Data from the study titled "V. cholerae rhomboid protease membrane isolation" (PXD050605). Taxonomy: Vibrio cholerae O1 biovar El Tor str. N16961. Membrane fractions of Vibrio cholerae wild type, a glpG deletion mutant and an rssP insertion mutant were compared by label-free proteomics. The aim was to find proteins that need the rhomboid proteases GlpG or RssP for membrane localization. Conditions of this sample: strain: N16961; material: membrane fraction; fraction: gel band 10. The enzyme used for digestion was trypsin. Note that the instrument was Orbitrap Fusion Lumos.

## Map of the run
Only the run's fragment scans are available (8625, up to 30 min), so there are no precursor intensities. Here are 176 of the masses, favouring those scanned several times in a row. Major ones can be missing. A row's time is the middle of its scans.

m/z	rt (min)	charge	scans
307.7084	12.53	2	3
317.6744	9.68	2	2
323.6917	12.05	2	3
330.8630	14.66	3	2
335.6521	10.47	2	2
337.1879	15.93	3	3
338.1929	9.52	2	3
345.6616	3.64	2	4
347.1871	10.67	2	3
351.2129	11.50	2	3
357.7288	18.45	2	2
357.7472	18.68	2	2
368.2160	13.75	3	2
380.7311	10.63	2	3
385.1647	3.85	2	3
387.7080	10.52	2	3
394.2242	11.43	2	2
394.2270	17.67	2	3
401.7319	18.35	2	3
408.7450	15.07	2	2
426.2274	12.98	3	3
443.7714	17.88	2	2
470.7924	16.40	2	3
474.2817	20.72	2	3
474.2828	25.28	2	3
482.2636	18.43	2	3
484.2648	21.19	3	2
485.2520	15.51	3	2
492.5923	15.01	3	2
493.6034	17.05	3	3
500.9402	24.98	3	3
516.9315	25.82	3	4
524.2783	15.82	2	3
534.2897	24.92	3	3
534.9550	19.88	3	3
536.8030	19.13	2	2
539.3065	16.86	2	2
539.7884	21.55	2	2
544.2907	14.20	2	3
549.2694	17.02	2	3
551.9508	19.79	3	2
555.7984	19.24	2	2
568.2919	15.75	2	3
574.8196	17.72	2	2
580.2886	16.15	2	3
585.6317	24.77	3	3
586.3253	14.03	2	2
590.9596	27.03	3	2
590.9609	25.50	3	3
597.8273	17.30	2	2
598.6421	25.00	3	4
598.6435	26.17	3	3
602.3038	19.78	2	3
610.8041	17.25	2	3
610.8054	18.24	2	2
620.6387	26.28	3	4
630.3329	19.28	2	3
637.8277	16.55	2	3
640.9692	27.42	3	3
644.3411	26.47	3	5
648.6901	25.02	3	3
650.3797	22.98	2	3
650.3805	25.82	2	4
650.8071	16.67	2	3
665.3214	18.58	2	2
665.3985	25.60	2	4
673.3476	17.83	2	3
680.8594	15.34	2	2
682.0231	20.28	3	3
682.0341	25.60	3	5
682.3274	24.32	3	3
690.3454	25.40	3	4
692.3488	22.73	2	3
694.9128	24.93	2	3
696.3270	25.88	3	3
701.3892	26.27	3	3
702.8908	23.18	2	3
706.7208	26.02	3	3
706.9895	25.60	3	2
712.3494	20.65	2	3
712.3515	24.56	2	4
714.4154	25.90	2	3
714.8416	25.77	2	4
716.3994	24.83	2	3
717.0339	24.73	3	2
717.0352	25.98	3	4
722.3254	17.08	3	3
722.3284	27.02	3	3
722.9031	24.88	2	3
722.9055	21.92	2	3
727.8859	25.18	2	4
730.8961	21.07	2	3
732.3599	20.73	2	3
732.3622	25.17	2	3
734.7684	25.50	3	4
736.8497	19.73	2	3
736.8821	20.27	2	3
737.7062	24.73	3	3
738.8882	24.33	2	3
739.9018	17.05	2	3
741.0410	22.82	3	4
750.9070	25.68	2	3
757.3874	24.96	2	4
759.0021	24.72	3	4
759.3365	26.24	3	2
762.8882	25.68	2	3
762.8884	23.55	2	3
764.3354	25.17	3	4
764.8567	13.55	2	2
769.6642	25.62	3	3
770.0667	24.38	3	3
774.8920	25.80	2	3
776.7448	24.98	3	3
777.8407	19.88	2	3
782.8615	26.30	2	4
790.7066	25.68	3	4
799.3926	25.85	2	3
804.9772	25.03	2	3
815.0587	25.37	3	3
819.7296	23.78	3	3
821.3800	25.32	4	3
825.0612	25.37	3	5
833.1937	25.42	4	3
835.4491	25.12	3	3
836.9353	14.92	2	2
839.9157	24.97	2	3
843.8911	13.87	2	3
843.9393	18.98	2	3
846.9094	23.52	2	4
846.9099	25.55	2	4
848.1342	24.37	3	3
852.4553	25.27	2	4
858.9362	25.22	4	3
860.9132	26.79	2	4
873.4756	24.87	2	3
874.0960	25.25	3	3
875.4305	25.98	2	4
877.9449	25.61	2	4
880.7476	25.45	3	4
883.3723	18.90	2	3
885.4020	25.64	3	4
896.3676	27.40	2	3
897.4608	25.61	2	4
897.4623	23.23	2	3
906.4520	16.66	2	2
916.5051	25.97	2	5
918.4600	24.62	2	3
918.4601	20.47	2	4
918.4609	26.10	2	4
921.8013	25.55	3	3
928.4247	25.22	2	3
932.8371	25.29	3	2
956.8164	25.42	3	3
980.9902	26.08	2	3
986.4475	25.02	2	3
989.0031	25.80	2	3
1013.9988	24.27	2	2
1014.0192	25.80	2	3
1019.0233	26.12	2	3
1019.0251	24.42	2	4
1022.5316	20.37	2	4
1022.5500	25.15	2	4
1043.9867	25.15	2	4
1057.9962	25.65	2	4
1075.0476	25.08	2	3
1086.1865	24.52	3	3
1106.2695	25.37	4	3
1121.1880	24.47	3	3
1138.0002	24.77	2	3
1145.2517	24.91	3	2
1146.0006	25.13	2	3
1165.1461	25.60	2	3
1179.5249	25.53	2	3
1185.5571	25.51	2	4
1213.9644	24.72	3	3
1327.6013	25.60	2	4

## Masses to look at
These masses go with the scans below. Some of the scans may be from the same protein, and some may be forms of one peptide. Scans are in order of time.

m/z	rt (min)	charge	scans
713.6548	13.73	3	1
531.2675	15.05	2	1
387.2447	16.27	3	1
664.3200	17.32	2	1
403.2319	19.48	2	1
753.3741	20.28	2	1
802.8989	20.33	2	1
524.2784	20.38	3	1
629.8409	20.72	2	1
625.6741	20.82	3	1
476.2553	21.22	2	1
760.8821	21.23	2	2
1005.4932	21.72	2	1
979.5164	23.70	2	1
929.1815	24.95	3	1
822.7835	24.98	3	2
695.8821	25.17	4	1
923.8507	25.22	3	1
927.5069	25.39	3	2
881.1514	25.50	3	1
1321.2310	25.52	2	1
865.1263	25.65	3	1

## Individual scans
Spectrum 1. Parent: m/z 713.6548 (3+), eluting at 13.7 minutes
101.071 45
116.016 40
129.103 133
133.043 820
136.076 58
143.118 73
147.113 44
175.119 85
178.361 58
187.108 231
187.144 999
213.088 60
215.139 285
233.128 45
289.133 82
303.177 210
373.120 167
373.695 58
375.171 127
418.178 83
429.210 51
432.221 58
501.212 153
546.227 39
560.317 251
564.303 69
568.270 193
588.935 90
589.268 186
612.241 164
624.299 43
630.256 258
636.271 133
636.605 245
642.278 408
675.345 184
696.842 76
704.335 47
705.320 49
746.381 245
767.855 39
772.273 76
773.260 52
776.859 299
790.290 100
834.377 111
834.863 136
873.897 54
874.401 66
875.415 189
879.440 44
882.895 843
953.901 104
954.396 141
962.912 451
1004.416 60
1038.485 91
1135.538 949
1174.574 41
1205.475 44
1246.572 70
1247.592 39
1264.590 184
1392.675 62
Interpreted peaks: Q immonium at 101.07, C(cam) immonium at 133.04, Y immonium at 136.08, y1 at 175.12, a2 at 187.14, int. PD at 213.09, b2 at 215.14, int. C(cam)K at 289.13, y2 at 303.18, int. C(cam)PD at 373.12, y6++ at 373.70, b3 at 375.17, int. C(cam)KE at 418.18, y7-H2O++ at 429.21, y3 at 432.22, int. PDC(cam)K at 501.21, y4 at 560.32, y9++ at 568.27, y14+++ at 588.94, y14+++ isotope at 589.27, int. PDC(cam)KE at 630.26, y15+++ at 642.28, y5 at 675.35, y11++ at 696.84, y6 at 746.38, y12-H2O++ at 767.86, y12++ at 776.86, y13++ at 834.38, y14-H2O++ at 873.90, y14-H2O++ isotope at 874.40, y7 at 875.42, y14++ at 882.90, y15-H2O++ at 953.90, y15-NH3++ at 954.40, y15++ at 962.91, b8 at 1004.42, y8 at 1038.49, y9 at 1135.54, y10-H2O at 1246.57, y10 at 1264.59, y11 at 1392.68
Shortlist:
- TLC(cam)PDC(cam)KEPYEADKEQR - 99%
From: Type II secretion system ATPase E (epsE, P37093)

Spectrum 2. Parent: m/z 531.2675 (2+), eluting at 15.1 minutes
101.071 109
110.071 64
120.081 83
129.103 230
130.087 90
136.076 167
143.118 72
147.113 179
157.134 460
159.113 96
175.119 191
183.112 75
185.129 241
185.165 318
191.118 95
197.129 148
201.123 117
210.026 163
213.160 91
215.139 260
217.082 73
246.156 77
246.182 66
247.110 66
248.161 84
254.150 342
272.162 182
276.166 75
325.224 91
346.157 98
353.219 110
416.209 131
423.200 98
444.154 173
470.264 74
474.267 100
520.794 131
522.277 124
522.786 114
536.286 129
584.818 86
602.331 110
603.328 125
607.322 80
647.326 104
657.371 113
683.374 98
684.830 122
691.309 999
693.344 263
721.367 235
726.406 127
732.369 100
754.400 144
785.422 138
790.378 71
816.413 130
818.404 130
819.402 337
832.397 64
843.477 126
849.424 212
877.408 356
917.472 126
Interpreted peaks: y1-H2O at 129.10, y1-NH3 at 130.09, y1 at 147.11, a2 at 157.13, b2 at 185.13, y2 at 248.16, b3-H2O at 254.15, b3 at 272.16, y6++ at 346.16, b4-H2O at 353.22, int. PC(cam)AD at 444.15, y6 at 691.31, y7 at 790.38, y8 at 877.41
Shortlist:
- ALSVPC(cam)ADTK - 99%
From: Chaperonin GroEL 1 (groEL1, Q9KNR7) (or a close relative)
Likely also present: VLQNALM(ox)TR (2+), giving y1 at 175.12, b2 at 213.16, y2 at 276.17, y3 at 423.20, y4 at 536.29, y5 at 607.32, y6 at 721.37, y7 at 849.42

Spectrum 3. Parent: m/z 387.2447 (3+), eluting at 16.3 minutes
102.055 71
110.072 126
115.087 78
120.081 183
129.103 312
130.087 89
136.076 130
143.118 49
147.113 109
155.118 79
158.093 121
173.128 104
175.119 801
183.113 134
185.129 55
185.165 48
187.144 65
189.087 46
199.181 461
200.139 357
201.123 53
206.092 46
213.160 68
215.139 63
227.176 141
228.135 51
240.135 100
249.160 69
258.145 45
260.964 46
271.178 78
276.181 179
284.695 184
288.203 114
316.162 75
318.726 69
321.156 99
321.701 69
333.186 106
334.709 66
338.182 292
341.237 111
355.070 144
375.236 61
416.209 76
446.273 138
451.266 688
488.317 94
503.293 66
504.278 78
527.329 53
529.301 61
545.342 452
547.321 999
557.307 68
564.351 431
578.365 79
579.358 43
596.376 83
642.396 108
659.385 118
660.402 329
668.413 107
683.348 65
Interpreted peaks: E immonium at 102.06, b2++ at 129.10, Y immonium at 136.08, y1-NH3 at 158.09, y1 at 175.12, int. LI-CO at 199.18, int. LI at 227.18, int. KE-H2O at 240.14, int. KE at 258.15, y2-NH3 at 321.16, y2 at 338.18, y3 at 451.27, y4-NH3 at 547.32, y4 at 564.35, b5-H2O at 578.37, b5 at 596.38, y5-NH3 at 660.40
Shortlist:
- KKEPLILYR - 99%
From: Type II secretion system ATPase E (epsE, P37093)

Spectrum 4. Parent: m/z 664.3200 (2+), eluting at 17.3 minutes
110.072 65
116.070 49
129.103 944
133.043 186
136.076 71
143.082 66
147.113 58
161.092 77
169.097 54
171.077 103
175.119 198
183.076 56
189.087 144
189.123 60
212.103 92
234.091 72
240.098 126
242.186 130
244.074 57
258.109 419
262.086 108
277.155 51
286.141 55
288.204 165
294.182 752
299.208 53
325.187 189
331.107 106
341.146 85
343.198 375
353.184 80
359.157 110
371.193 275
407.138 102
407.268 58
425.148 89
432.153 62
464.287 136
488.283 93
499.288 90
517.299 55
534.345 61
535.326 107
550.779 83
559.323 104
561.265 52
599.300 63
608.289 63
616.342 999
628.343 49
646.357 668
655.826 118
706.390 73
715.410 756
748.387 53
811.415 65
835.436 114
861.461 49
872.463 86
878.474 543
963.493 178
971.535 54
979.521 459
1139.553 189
Interpreted peaks: C(cam) immonium at 133.04, Y immonium at 136.08, a2 at 161.09, b2-H2O at 171.08, y1 at 175.12, b2 at 189.09, y2 at 288.20, b3-H2O at 331.11, int. C(cam)TY-H2O at 407.14, int. C(cam)TY at 425.15, b4-H2O at 432.15, y4 at 488.28, y5 at 559.32, y6 at 616.34, y7 at 715.41, y8 at 878.47, y9 at 979.52, y10 at 1139.55
Shortlist:
- STC(cam)TYVGAAELR - 99%
From: GMP reductase (guaC, Q9KMW9)

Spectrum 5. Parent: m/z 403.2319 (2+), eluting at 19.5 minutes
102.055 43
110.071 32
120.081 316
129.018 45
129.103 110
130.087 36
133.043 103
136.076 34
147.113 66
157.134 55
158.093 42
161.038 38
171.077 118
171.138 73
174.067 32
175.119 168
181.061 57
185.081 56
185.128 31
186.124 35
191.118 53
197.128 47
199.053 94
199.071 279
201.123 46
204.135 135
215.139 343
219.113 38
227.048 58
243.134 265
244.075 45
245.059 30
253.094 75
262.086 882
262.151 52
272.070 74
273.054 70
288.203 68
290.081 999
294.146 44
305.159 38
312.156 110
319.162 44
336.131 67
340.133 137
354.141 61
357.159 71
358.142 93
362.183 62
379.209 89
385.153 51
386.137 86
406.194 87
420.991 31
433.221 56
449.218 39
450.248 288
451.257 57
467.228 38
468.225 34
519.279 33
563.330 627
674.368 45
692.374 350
Interpreted peaks: E immonium at 102.06, F immonium at 120.08, y1-NH3 at 158.09, y1 at 175.12, a2 at 215.14, b2 at 243.13, y2-NH3 at 305.16, y3-NH3 at 362.18, y3 at 379.21, y4-NH3 at 433.22, y4 at 450.25, y5 at 563.33, y6-H2O at 674.37, y6 at 692.37
Shortlist:
- IEIAGFR - 99%
From: OLD protein-like TOPRIM domain-containing protein (VC_A0544, Q9KM45)
Likely also present: DHTLFALSDGK (3+), giving y1 at 147.11, y2 at 204.14, b2 at 253.09, y3 at 319.16, b3 at 354.14, y4 at 406.19, b4 at 467.23, y5 at 519.28

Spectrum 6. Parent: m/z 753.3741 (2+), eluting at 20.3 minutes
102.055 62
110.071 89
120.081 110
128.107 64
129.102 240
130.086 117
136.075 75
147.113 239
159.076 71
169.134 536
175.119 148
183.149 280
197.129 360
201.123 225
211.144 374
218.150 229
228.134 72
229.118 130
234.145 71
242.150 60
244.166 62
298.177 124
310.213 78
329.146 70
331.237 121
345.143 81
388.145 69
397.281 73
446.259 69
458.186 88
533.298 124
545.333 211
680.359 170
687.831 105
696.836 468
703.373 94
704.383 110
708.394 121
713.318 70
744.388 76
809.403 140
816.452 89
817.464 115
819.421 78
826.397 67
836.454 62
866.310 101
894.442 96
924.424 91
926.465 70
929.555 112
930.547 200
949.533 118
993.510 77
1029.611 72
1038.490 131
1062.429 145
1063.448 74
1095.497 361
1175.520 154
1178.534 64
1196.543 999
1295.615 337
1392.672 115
Interpreted peaks: E immonium at 102.06, F immonium at 120.08, y1-H2O at 129.10, y1-NH3 at 130.09, y1 at 147.11, int. TG at 159.08, int. PV-CO at 169.13, a2 at 183.15, int. PV at 197.13, y2-NH3 at 201.12, b2 at 211.14, y2 at 218.15, int. DI at 229.12, int. PVT at 298.18, b3 at 310.21, y3 at 331.24, int. TGND at 388.15, y4 at 446.26, y5 at 533.30, y6 at 680.36, y13-H2O++ at 687.83, y13++ at 696.84, y7 at 809.40, b8 at 826.40, y8 at 924.42, y10 at 1095.50, b11 at 1175.52, y11-H2O at 1178.53, y11 at 1196.54, y12 at 1295.62, y13 at 1392.67
Shortlist:
- IPVTGNDEFSDIAK - 99%
From: Methyl-accepting chemotaxis protein (VC_1643, Q9KRJ7)

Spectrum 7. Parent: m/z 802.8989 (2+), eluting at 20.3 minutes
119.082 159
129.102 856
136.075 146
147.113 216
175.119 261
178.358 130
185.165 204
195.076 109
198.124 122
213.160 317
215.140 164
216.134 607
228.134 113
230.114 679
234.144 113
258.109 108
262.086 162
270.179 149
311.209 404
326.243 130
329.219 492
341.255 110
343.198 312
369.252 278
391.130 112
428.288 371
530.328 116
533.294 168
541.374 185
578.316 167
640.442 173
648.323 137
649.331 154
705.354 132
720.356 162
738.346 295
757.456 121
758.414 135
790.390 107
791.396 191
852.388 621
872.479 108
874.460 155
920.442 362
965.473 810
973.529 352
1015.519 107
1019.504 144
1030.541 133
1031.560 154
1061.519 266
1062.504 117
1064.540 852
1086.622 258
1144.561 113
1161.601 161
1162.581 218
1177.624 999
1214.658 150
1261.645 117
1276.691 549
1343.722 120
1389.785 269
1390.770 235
Interpreted peaks: y1 at 175.12, b2 at 262.09, b3 at 391.13, y4 at 530.33, y6 at 757.46, y7 at 872.48, y8 at 973.53, y9 at 1086.62, y10 at 1214.66, y11 at 1343.72
Shortlist:
- M(ox)NEQLTDQVLIER - 90%
From: RNA polymerase sigma-E factor (VC_2467, Q9KPA6)
Likely also present: SKLVLVLNC(cam)GSSSLK (2+), giving y1 at 147.11, b2 at 216.13, b3 at 329.22, b4 at 428.29, b5 at 541.37, y6 at 578.32, b6 at 640.44, y7 at 738.35, y8 at 852.39, y9 at 965.47, y10 at 1064.54, y11 at 1177.62, y12 at 1276.69, y13 at 1389.79

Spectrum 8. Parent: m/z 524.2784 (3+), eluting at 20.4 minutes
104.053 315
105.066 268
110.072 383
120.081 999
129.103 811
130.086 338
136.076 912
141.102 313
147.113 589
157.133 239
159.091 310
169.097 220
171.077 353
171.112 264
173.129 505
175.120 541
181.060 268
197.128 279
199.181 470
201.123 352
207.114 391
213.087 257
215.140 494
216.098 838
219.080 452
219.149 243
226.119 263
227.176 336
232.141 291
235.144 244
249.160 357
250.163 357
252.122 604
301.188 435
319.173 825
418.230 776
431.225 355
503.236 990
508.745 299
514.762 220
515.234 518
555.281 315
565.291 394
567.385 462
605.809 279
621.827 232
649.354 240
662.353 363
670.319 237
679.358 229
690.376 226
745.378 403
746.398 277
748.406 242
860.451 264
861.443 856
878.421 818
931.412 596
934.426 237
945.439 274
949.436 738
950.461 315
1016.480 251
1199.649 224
Interpreted peaks: H immonium at 110.07, F immonium at 120.08, y1-H2O at 129.10, y1-NH3 at 130.09, y1 at 147.11, b2 at 216.10, a3 at 301.19, y4 at 418.23, y9++ at 508.75, y10++ at 565.29, y11++ at 621.83, y6 at 670.32, y8 at 945.44, y9 at 1016.48
Shortlist:
- SQLLLAFQHDPSSK - 99%
From: Methyl-accepting chemotaxis protein (VC_1643, Q9KRJ7)

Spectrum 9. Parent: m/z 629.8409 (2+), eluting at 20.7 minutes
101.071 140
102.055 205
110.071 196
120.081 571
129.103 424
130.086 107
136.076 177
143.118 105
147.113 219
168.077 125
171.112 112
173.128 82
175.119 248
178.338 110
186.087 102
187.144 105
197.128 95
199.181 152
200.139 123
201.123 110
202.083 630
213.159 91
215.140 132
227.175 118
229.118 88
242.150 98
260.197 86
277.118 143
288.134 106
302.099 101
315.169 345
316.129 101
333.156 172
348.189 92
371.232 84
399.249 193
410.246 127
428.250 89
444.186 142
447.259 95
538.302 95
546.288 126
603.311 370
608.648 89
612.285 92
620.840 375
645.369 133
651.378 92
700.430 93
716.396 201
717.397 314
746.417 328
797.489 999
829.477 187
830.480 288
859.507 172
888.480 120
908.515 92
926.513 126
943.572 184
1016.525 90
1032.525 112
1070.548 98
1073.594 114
Interpreted peaks: a1 at 101.07, E immonium at 102.06, F immonium at 120.08, y1-H2O at 129.10, y1-NH3 at 130.09, y1 at 147.11, b2-H2O at 168.08, b2 at 186.09, y2 at 260.20, b3-NH3 at 316.13, b3 at 333.16, y3-NH3 at 371.23, y7++ at 399.25, b4-H2O at 444.19, int. PALQQ at 538.30, b6-H2O at 612.29, parent-H2O++ at 620.84, int. PALQQL at 651.38, y6 at 700.43, y7 at 797.49, y8-H2O at 908.52, y8 at 926.51, y9 at 1073.59
Shortlist:
- QGFEPALQQLK - 99%
From: Methyl-accepting chemotaxis protein (VC_1643, Q9KRJ7)
Likely also present: SNILLIGPTGSGK (2+), giving b2 at 202.08, b3 at 315.17, y4 at 348.19, b4 at 428.25, y6 at 546.29, y7 at 603.31, y8 at 716.40, y9 at 829.48

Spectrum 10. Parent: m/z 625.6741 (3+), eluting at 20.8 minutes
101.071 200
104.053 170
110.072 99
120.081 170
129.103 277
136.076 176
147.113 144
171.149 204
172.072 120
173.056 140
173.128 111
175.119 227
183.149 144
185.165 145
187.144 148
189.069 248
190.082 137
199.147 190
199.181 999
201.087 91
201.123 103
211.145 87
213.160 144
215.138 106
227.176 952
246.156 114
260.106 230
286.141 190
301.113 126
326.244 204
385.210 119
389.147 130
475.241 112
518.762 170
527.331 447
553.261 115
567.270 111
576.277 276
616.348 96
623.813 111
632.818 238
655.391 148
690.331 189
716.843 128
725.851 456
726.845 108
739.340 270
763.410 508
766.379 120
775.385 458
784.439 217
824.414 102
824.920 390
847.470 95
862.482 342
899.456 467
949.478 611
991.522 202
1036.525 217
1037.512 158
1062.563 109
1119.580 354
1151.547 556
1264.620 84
Interpreted peaks: none made
Shortlist: no peptide assigned

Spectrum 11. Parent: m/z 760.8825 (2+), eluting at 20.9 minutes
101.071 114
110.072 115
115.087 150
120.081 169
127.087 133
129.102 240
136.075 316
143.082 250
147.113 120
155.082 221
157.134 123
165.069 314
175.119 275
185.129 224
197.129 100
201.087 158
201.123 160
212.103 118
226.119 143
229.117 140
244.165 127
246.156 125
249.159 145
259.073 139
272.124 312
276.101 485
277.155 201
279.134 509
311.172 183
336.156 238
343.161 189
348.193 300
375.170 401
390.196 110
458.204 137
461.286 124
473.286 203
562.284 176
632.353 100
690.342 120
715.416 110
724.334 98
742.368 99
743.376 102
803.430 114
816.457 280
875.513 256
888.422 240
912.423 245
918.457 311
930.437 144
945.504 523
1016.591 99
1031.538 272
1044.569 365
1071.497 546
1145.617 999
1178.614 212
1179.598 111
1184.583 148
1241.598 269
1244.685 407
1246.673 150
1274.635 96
Interpreted peaks: Q immonium at 101.07, a2 at 115.09, F immonium at 120.08, y1-H2O at 129.10, b2 at 143.08, y1 at 147.11, b3 at 272.12, b4 at 343.16, y5 at 562.28, y6 at 690.34, y7 at 803.43, y8 at 918.46, y9 at 1031.54, y10 at 1178.61
Shortlist:
- AAEAFLDIQTQEGK - 99%
From: Methyl-accepting chemotaxis protein (VC_1643, Q9KRJ7)

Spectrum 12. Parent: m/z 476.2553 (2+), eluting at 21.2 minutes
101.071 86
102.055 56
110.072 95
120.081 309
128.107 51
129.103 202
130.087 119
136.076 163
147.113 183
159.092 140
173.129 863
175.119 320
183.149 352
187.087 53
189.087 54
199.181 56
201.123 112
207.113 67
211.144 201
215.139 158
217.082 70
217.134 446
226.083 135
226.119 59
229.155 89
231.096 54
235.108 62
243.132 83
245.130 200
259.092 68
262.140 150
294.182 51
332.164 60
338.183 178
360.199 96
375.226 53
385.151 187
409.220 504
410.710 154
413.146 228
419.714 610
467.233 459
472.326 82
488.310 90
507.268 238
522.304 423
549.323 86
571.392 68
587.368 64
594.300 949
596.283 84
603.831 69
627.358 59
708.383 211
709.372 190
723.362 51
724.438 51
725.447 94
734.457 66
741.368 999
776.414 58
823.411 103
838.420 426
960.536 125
Interpreted peaks: F immonium at 120.08, y1 at 175.12, a2 at 183.15, b2 at 211.14, y3 at 360.20, y7-H2O++ at 410.71, y7++ at 419.71, y4 at 507.27, y5 at 594.30, y6-H2O at 723.36, y6 at 741.37, y7 at 838.42
Shortlist:
- LPFSFANR - 99%
From: Type II secretion system ATPase E (epsE, P37093)

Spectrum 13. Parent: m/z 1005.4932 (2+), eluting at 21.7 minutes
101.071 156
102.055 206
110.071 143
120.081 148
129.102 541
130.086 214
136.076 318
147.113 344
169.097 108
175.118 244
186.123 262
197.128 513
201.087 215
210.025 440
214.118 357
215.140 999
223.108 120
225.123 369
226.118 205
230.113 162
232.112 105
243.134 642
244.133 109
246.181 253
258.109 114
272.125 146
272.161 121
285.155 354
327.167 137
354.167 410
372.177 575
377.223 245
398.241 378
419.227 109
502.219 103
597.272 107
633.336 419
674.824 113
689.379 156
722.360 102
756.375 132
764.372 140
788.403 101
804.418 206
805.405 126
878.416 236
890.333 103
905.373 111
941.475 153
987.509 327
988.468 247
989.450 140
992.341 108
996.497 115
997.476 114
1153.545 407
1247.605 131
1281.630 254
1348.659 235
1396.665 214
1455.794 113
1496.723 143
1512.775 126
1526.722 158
Interpreted peaks: Q immonium at 101.07, a1 at 102.06, F immonium at 120.08, y1-H2O at 129.10, y1-NH3 at 130.09, y1 at 147.11, a2 at 215.14, b2-H2O at 225.12, b2 at 243.13, y2 at 246.18, b3-H2O at 354.17, b3 at 372.18, y3 at 377.22, y6 at 633.34, y7 at 764.37, y8 at 878.42, y9-NH3 at 989.45, parent-H2O++ at 996.50, y10 at 1153.55, y11 at 1281.63, y12 at 1396.67
Shortlist:
- EIELEDKFQNMGAQMVK - 90%
From: Chaperonin GroEL 1 (groEL1, Q9KNR7) (or a close relative)

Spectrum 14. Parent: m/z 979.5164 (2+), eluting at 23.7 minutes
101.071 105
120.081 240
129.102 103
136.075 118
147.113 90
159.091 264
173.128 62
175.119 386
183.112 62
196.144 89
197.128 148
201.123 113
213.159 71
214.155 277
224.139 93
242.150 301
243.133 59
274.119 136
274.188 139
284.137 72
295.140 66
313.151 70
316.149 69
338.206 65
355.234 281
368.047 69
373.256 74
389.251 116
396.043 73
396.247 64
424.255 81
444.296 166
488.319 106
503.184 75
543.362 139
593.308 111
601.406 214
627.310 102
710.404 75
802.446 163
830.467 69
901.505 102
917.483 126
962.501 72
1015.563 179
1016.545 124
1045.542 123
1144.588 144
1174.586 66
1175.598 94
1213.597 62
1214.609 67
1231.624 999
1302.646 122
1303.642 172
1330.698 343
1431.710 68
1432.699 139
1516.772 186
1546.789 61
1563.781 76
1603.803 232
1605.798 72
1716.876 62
Interpreted peaks: a1 at 101.07, W immonium at 159.09, y1 at 175.12, int. IV at 213.16, a2 at 214.16, b2-H2O at 224.14, b2 at 242.15, int. SW at 274.12, int. VSE at 316.15, b3-NH3 at 338.21, b3 at 355.23, y3 at 389.25, b4-H2O at 424.26, y4 at 488.32, y5 at 601.41, y7 at 830.47, y8 at 901.51, y9 at 1015.56, y10 at 1144.59, y11-H2O at 1213.60, y11-NH3 at 1214.61, y11 at 1231.62, y12 at 1330.70, y13 at 1516.77, y14 at 1603.80, y15 at 1716.88
Shortlist:
- QLLSWVSENANDIVTLR - 99%
From: Type II secretion system protein M (epsM, P41851)
Likely also present: ISWNDVESPSQFLEAGEQDC(cam)VVAVVR (3+), giving b2 at 201.12, y2 at 274.19, y3 at 373.26, y4 at 444.30, y5 at 543.36, y8 at 917.48, y9 at 1045.54, y10 at 1174.59, y12 at 1302.65

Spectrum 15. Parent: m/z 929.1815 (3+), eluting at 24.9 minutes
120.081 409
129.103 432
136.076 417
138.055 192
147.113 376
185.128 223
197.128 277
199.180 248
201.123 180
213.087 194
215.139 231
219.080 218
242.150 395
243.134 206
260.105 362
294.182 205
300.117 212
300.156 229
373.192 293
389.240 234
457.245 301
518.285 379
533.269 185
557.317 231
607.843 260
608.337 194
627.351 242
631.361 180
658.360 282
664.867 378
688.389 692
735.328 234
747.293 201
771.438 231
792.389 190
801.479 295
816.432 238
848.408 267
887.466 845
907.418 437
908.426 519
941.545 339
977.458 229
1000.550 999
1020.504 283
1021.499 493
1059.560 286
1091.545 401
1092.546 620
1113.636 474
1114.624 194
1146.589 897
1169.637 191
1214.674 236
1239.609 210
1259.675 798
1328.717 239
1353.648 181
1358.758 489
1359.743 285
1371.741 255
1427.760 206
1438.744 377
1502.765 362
Interpreted peaks: y1-H2O at 129.10, y1 at 147.11, int. IA at 185.13, int. LT-H2O at 197.13, int. IS at 201.12, int. LT at 215.14, int. AM(ox) at 219.08, int. LQ at 242.15, int. EI at 243.13, int. DIA at 300.16, y3 at 389.24, y8-NH3++ at 457.25, y4 at 518.29, b10++ at 557.32, b11++ at 607.84, b12-H2O++ at 627.35, y5 at 631.36, b13++ at 664.87, y6 at 688.39, y7 at 801.48, b7 at 816.43, b8 at 887.47, b9 at 1000.55, y9 at 1059.56, b10 at 1113.64, y10 at 1146.59, b11 at 1214.67, y11 at 1259.68, b13 at 1328.72, y12 at 1358.76
Shortlist:
- KAM(ox)LQDIAILTGGVVISEEIGLELEK - 99%
From: Chaperonin GroEL 1 (groEL1, Q9KNR7) (or a close relative)

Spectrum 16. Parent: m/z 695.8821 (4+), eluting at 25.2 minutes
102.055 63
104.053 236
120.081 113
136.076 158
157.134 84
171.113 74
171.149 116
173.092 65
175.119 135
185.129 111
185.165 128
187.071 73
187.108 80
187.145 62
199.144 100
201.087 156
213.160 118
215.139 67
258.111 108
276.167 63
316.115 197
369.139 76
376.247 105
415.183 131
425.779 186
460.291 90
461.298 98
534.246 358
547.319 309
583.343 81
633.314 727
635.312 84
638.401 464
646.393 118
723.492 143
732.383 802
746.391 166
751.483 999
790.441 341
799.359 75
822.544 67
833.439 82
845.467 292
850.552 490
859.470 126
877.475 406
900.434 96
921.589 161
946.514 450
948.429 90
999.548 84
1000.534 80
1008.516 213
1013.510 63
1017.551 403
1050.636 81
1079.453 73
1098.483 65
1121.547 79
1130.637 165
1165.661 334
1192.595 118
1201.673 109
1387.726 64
Interpreted peaks: E immonium at 102.06, M immonium at 104.05, int. VA at 171.11, int. VV-CO at 171.15, int. AT at 173.09, y1 at 175.12, int. IV-CO at 185.17, int. EG at 187.07, int. TL-CO at 187.15, int. VV at 199.14, int. AE at 201.09, int. IV at 213.16, int. TL at 215.14, int. GEA at 258.11, int. AED at 316.12, b7++ at 376.25, int. VAED at 415.18, b8++ at 425.78, b9++ at 461.30, y4 at 534.25, y5 at 633.31, b6 at 638.40, a7 at 723.49, y6 at 732.38, b7 at 751.48, y7 at 845.47, b8 at 850.55, b9 at 921.59, y8 at 946.51, y9-H2O at 999.55, y9-NH3 at 1000.53, y9 at 1017.55, b10 at 1050.64, y10 at 1130.64, b11 at 1165.66, y11 at 1201.67, y13 at 1387.73
Shortlist:
- ASRPLLIVAEDVEGEALATLVVNNMR - 99%
From: Chaperonin GroEL 1 (groEL1, Q9KNR7) (or a close relative)
Likely also present: IAAEMVDSMMMSGSVSAITR (3+), giving b2 at 185.13, y2 at 276.17, y4 at 460.29, y5 at 547.32, y6 at 646.39, y8 at 790.44, y9 at 877.48, y10 at 1008.52, b10 at 1079.45

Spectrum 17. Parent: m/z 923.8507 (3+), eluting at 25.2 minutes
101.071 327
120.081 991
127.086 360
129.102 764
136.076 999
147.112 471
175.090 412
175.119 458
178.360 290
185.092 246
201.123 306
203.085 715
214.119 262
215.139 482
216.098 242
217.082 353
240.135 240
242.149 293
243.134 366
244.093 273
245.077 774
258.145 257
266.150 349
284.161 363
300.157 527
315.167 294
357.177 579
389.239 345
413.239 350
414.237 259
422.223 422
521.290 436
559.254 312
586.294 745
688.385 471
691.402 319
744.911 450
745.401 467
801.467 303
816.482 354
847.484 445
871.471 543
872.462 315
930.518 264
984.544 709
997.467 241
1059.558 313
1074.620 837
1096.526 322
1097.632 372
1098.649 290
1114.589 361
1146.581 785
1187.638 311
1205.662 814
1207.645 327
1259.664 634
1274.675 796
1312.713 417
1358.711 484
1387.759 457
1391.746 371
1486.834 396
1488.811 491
Relative to scan 15, the neutral mass is about 15.99 Da lighter. The peaks in common include that scan's y1, y3, y6, y7, y9, y10 and y11. Moved by the same mass: scan 15's b8 to 871.47, b9 to 984.54, b10 to 1097.63, b13 to 1312.71.
Interpreted peaks: Q immonium at 101.07, y1-H2O at 129.10, y1 at 147.11, b4-NH3++ at 214.12, int. TGG at 216.10, y2-H2O at 258.15, int. TGGV at 315.17, int. LQD at 357.18, y3 at 389.24, int. DIAI at 413.24, y6 at 688.39, y7 at 801.47, b17-NH3++ at 847.48, b8 at 871.47, y8 at 930.52, b9 at 984.54, y9 at 1059.56, b10 at 1097.63, y10 at 1146.58, y11 at 1259.66, b13 at 1312.71
Shortlist:
- KAMLQDIAILTGGVVISEEIGLELEK - 90%
From: Chaperonin GroEL 1 (groEL1, Q9KNR7) (or a close relative)

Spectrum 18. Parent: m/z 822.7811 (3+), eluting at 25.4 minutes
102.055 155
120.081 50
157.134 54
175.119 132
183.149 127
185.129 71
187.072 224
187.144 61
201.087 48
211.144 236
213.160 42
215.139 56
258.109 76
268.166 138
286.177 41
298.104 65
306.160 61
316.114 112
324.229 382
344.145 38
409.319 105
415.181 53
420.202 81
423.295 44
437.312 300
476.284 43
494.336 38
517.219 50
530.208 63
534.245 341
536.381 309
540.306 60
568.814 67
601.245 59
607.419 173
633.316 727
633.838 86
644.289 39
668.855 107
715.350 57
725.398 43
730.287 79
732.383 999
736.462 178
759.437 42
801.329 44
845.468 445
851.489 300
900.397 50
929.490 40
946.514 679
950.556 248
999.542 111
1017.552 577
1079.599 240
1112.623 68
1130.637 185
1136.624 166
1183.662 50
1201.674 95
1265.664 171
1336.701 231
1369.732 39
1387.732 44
Compared with scan 16, the neutral mass is about 314.18 Da lighter. The peaks in common include scan 16's y5, y6, y7, y8, y9, y10, y11 and y13. Shifted by that mass: scan 16's b6 to 324.23 (b3 here), b7 to 437.31 (b4 here), b8 to 536.38 (b5 here), b9 to 607.42 (b6 here), b10 to 736.46 (b7 here).
Interpreted peaks: E immonium at 102.06, int. AL-CO at 157.13, y1 at 175.12, a2 at 183.15, int. AL at 185.13, int. EG at 187.07, int. TL-CO at 187.14, int. AE at 201.09, b2 at 211.14, int. IV at 213.16, int. TL at 215.14, int. GEA at 258.11, int. LAT-H2O at 268.17, int. LAT at 286.18, int. AED-H2O at 298.10, y2 at 306.16, int. AED at 316.11, b3 at 324.23, int. EDV at 344.15, a4 at 409.32, int. VAED at 415.18, y3 at 420.20, b4 at 437.31, y4-NH3 at 517.22, y4 at 534.25, b5 at 536.38, b6 at 607.42, y5 at 633.32, y6-NH3 at 715.35, y6 at 732.38, b7 at 736.46, y7 at 845.47, b8 at 851.49, y8-NH3 at 929.49, y8 at 946.51, b9 at 950.56, y9-H2O at 999.54, y9 at 1017.55, b10 at 1079.60, y10-H2O at 1112.62, y10 at 1130.64, b11 at 1136.62, y11-H2O at 1183.66, y11 at 1201.67, b12 at 1265.66, b13 at 1336.70, y13-H2O at 1369.73, y13 at 1387.73
Shortlist:
- PLLIVAEDVEGEALATLVVNNMR - 99%
From: Chaperonin GroEL 1 (groEL1, Q9KNR7) (or a close relative)

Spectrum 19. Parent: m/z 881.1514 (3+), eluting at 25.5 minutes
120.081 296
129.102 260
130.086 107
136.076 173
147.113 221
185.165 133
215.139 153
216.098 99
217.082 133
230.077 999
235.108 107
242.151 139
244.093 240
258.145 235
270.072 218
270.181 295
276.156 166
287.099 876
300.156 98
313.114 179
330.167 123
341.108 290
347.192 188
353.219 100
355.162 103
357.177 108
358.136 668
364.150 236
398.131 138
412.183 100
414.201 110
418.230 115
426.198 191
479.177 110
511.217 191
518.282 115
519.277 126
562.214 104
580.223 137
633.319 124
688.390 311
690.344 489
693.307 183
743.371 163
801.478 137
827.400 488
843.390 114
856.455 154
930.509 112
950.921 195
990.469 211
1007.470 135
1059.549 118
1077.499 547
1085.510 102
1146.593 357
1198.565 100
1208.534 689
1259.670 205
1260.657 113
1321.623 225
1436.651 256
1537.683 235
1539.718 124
Compared with scan 17, this peptide measures about 128.10 Da lighter. Recurring here: that scan's y1, y6, y7, y8, y9, y10 and y11. Shifted by that mass: scan 17's b8 to 743.37 (b7 here), b9 to 856.46 (b8 here).
Interpreted peaks: y1-H2O at 129.10, y1-NH3 at 130.09, y1 at 147.11, y2-H2O at 258.15, y2 at 276.16, y4 at 518.28, y6 at 688.39, b7 at 743.37, y7 at 801.48, b8 at 856.46, y8 at 930.51, y9 at 1059.55, y10 at 1146.59, y11 at 1259.67
Shortlist:
- AMLQDIAILTGGVVISEEIGLELEK - 90%
From: Chaperonin GroEL 1 (groEL1, Q9KNR7) (or a close relative)
Likely also present: NDGALGVITDFTDIMSYHGNTAAEK (3+), giving b2 at 230.08, b3 at 287.10, y3 at 347.19, b4 at 358.14, y4 at 418.23, y5 at 519.28, y6 at 633.32, y7 at 690.34, y8 at 827.40, y9 at 990.47, y10 at 1077.50, y11 at 1208.53, y12 at 1321.62, y13 at 1436.65

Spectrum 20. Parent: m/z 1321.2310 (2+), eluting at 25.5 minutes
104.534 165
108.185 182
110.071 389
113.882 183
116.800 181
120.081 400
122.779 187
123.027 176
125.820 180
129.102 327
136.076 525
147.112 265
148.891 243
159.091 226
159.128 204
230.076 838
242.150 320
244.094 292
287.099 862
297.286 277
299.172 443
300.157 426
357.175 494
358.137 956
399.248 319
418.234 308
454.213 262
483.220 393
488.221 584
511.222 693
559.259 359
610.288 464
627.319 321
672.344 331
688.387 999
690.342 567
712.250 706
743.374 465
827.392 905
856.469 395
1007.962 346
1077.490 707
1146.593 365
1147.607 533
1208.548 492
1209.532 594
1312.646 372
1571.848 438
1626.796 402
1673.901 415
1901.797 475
The same neutral mass as scan 19, in a different charge state and at about the same time. The peaks in common include scan 19's b7, b8, y1, y6 and y10.
Interpreted peaks: y1-H2O at 129.10, y1 at 147.11, b5 at 559.26, b6 at 672.34, y6 at 688.39, b7 at 743.37, b8 at 856.47, y10 at 1146.59, y15 at 1571.85
Shortlist:
- AMLQDIAILTGGVVISEEIGLELEK - 90%
From: Chaperonin GroEL 1 (groEL1, Q9KNR7) (or a close relative)

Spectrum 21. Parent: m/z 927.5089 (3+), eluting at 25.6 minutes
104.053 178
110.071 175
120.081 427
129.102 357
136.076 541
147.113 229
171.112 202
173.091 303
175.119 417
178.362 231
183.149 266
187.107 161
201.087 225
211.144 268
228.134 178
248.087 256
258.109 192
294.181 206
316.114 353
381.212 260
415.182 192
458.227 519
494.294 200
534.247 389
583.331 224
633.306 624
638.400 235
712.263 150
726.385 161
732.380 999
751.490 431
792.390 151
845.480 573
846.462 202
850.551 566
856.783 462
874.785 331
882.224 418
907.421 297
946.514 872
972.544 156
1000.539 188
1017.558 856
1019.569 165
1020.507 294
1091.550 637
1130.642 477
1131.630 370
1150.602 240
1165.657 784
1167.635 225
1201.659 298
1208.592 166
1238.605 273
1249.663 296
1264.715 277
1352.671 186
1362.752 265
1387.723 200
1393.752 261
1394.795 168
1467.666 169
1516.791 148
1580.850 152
Same neutral mass as scan 16, at another charge and at about the same time. Shared peaks include scan 16's y5, y6, y7, y8, y9, y10, y11 and y13.
Interpreted peaks: M immonium at 104.05, int. VA at 171.11, int. AT at 173.09, y1 at 175.12, int. PL-CO at 183.15, int. AE at 201.09, int. PL at 211.14, int. GEA at 258.11, int. AED at 316.11, int. VAED at 415.18, y4 at 534.25, b11++ at 583.33, y5 at 633.31, b6 at 638.40, y6 at 732.38, b7 at 751.49, y7 at 845.48, b8 at 850.55, y8 at 946.51, y9-NH3 at 1000.54, y9 at 1017.56, y10 at 1130.64, b11 at 1165.66, y11 at 1201.66, b12 at 1264.72, y13 at 1387.72, b13 at 1393.75, y14 at 1516.79
Shortlist:
- ASRPLLIVAEDVEGEALATLVVNNMR - 90%
From: Chaperonin GroEL 1 (groEL1, Q9KNR7) (or a close relative)

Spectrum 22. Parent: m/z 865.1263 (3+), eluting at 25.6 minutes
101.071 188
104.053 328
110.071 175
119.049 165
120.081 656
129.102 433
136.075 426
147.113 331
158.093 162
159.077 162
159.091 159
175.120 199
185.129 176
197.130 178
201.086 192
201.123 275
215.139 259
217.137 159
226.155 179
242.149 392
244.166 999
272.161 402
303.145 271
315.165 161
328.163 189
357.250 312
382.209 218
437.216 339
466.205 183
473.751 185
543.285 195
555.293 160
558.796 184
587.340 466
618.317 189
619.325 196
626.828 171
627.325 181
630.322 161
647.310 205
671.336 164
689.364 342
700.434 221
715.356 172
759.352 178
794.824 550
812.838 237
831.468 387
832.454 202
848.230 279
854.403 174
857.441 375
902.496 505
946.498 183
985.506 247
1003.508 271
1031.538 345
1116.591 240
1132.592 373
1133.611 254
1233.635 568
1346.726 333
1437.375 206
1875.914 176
Interpreted peaks: Q immonium at 101.07, M immonium at 104.05, F immonium at 120.08, y1-H2O at 129.10, y1 at 147.11, b2 at 159.08, int. AL at 185.13, int. IT-H2O at 197.13, int. EA at 201.09, int. IT at 215.14, y2-H2O at 226.16, int. LQ at 242.15, y2 at 244.17, b3 at 272.16, int. SVAG at 315.17, y3 at 357.25, b4-H2O at 382.21, y5 at 587.34, b6 at 618.32, b7 at 689.36, y6 at 700.43, b8-NH3 at 759.35, y7 at 831.47, b9-H2O at 857.44, y8 at 902.50, b10 at 946.50, b11-H2O at 985.51, b11 at 1003.51, y9 at 1031.54, b12 at 1116.59, y10 at 1132.59, y11 at 1233.64, y12 at 1346.73, b19-H2O at 1875.91
Shortlist:
- SALQFAASVAGLMITTEAMITELPK - 99%
From: Chaperonin GroEL 1 (groEL1, Q9KNR7) (or a close relative)

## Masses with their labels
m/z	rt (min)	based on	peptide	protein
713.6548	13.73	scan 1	TLC(cam)PDC(cam)KEPYEADKEQR	epsE
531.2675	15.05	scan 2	ALSVPC(cam)ADTK	groEL1 (or a close relative)
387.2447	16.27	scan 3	KKEPLILYR	epsE
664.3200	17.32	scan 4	STC(cam)TYVGAAELR	guaC
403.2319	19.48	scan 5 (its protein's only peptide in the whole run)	IEIAGFR	OLD protein-like TOPRIM domain-containing protein (Q9KM45) (rests on one peptide)
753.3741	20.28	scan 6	IPVTGNDEFSDIAK	Methyl-accepting chemotaxis protein (Q9KRJ7)
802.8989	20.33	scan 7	M(ox)NEQLTDQVLIER	RNA polymerase sigma-E factor (Q9KPA6)
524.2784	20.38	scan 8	SQLLLAFQHDPSSK	Methyl-accepting chemotaxis protein (Q9KRJ7)
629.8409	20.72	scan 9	QGFEPALQQLK	Methyl-accepting chemotaxis protein (Q9KRJ7)
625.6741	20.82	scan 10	unknown	-
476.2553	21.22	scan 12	LPFSFANR	epsE
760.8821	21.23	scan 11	AAEAFLDIQTQEGK	Methyl-accepting chemotaxis protein (Q9KRJ7)
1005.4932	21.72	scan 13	EIELEDKFQNMGAQMVK	groEL1 (or a close relative)
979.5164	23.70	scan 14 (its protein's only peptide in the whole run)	QLLSWVSENANDIVTLR	epsM (rests on one peptide)
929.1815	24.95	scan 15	KAM(ox)LQDIAILTGGVVISEEIGLELEK	groEL1 (or a close relative)
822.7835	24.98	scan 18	PLLIVAEDVEGEALATLVVNNMR	groEL1 (or a close relative)
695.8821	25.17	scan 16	ASRPLLIVAEDVEGEALATLVVNNMR	groEL1 (or a close relative)
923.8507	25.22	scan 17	KAMLQDIAILTGGVVISEEIGLELEK	groEL1 (or a close relative)
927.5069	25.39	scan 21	ASRPLLIVAEDVEGEALATLVVNNMR	groEL1 (or a close relative)
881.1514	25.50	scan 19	AMLQDIAILTGGVVISEEIGLELEK	groEL1 (or a close relative)
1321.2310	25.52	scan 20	AMLQDIAILTGGVVISEEIGLELEK	groEL1 (or a close relative)
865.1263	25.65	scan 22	SALQFAASVAGLMITTEAMITELPK	groEL1 (or a close relative)

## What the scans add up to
- Scans 1, 3 and 12: 3 peptides of Type II secretion system ATPase E (epsE, P37093). These scans cover residues 17-24, 395-411 and 418-426 of its 503 residues.
- Scans 2, 13, 15, 16, 17, 18, 19, 20, 21 and 22: 7 peptides of Chaperonin GroEL 1 (groEL1, Q9KNR7). These scans cover residues 59-75, 133-142, 243-268, 286-311 and 502-526 of its 544 residues. Each could also come from a close relative.
- Scans 6, 8, 9 and 11: 4 peptides of Methyl-accepting chemotaxis protein (VC_1643, Q9KRJ7). These scans cover residues 112-125, 182-192, 217-230 and 292-305 of its 596 residues.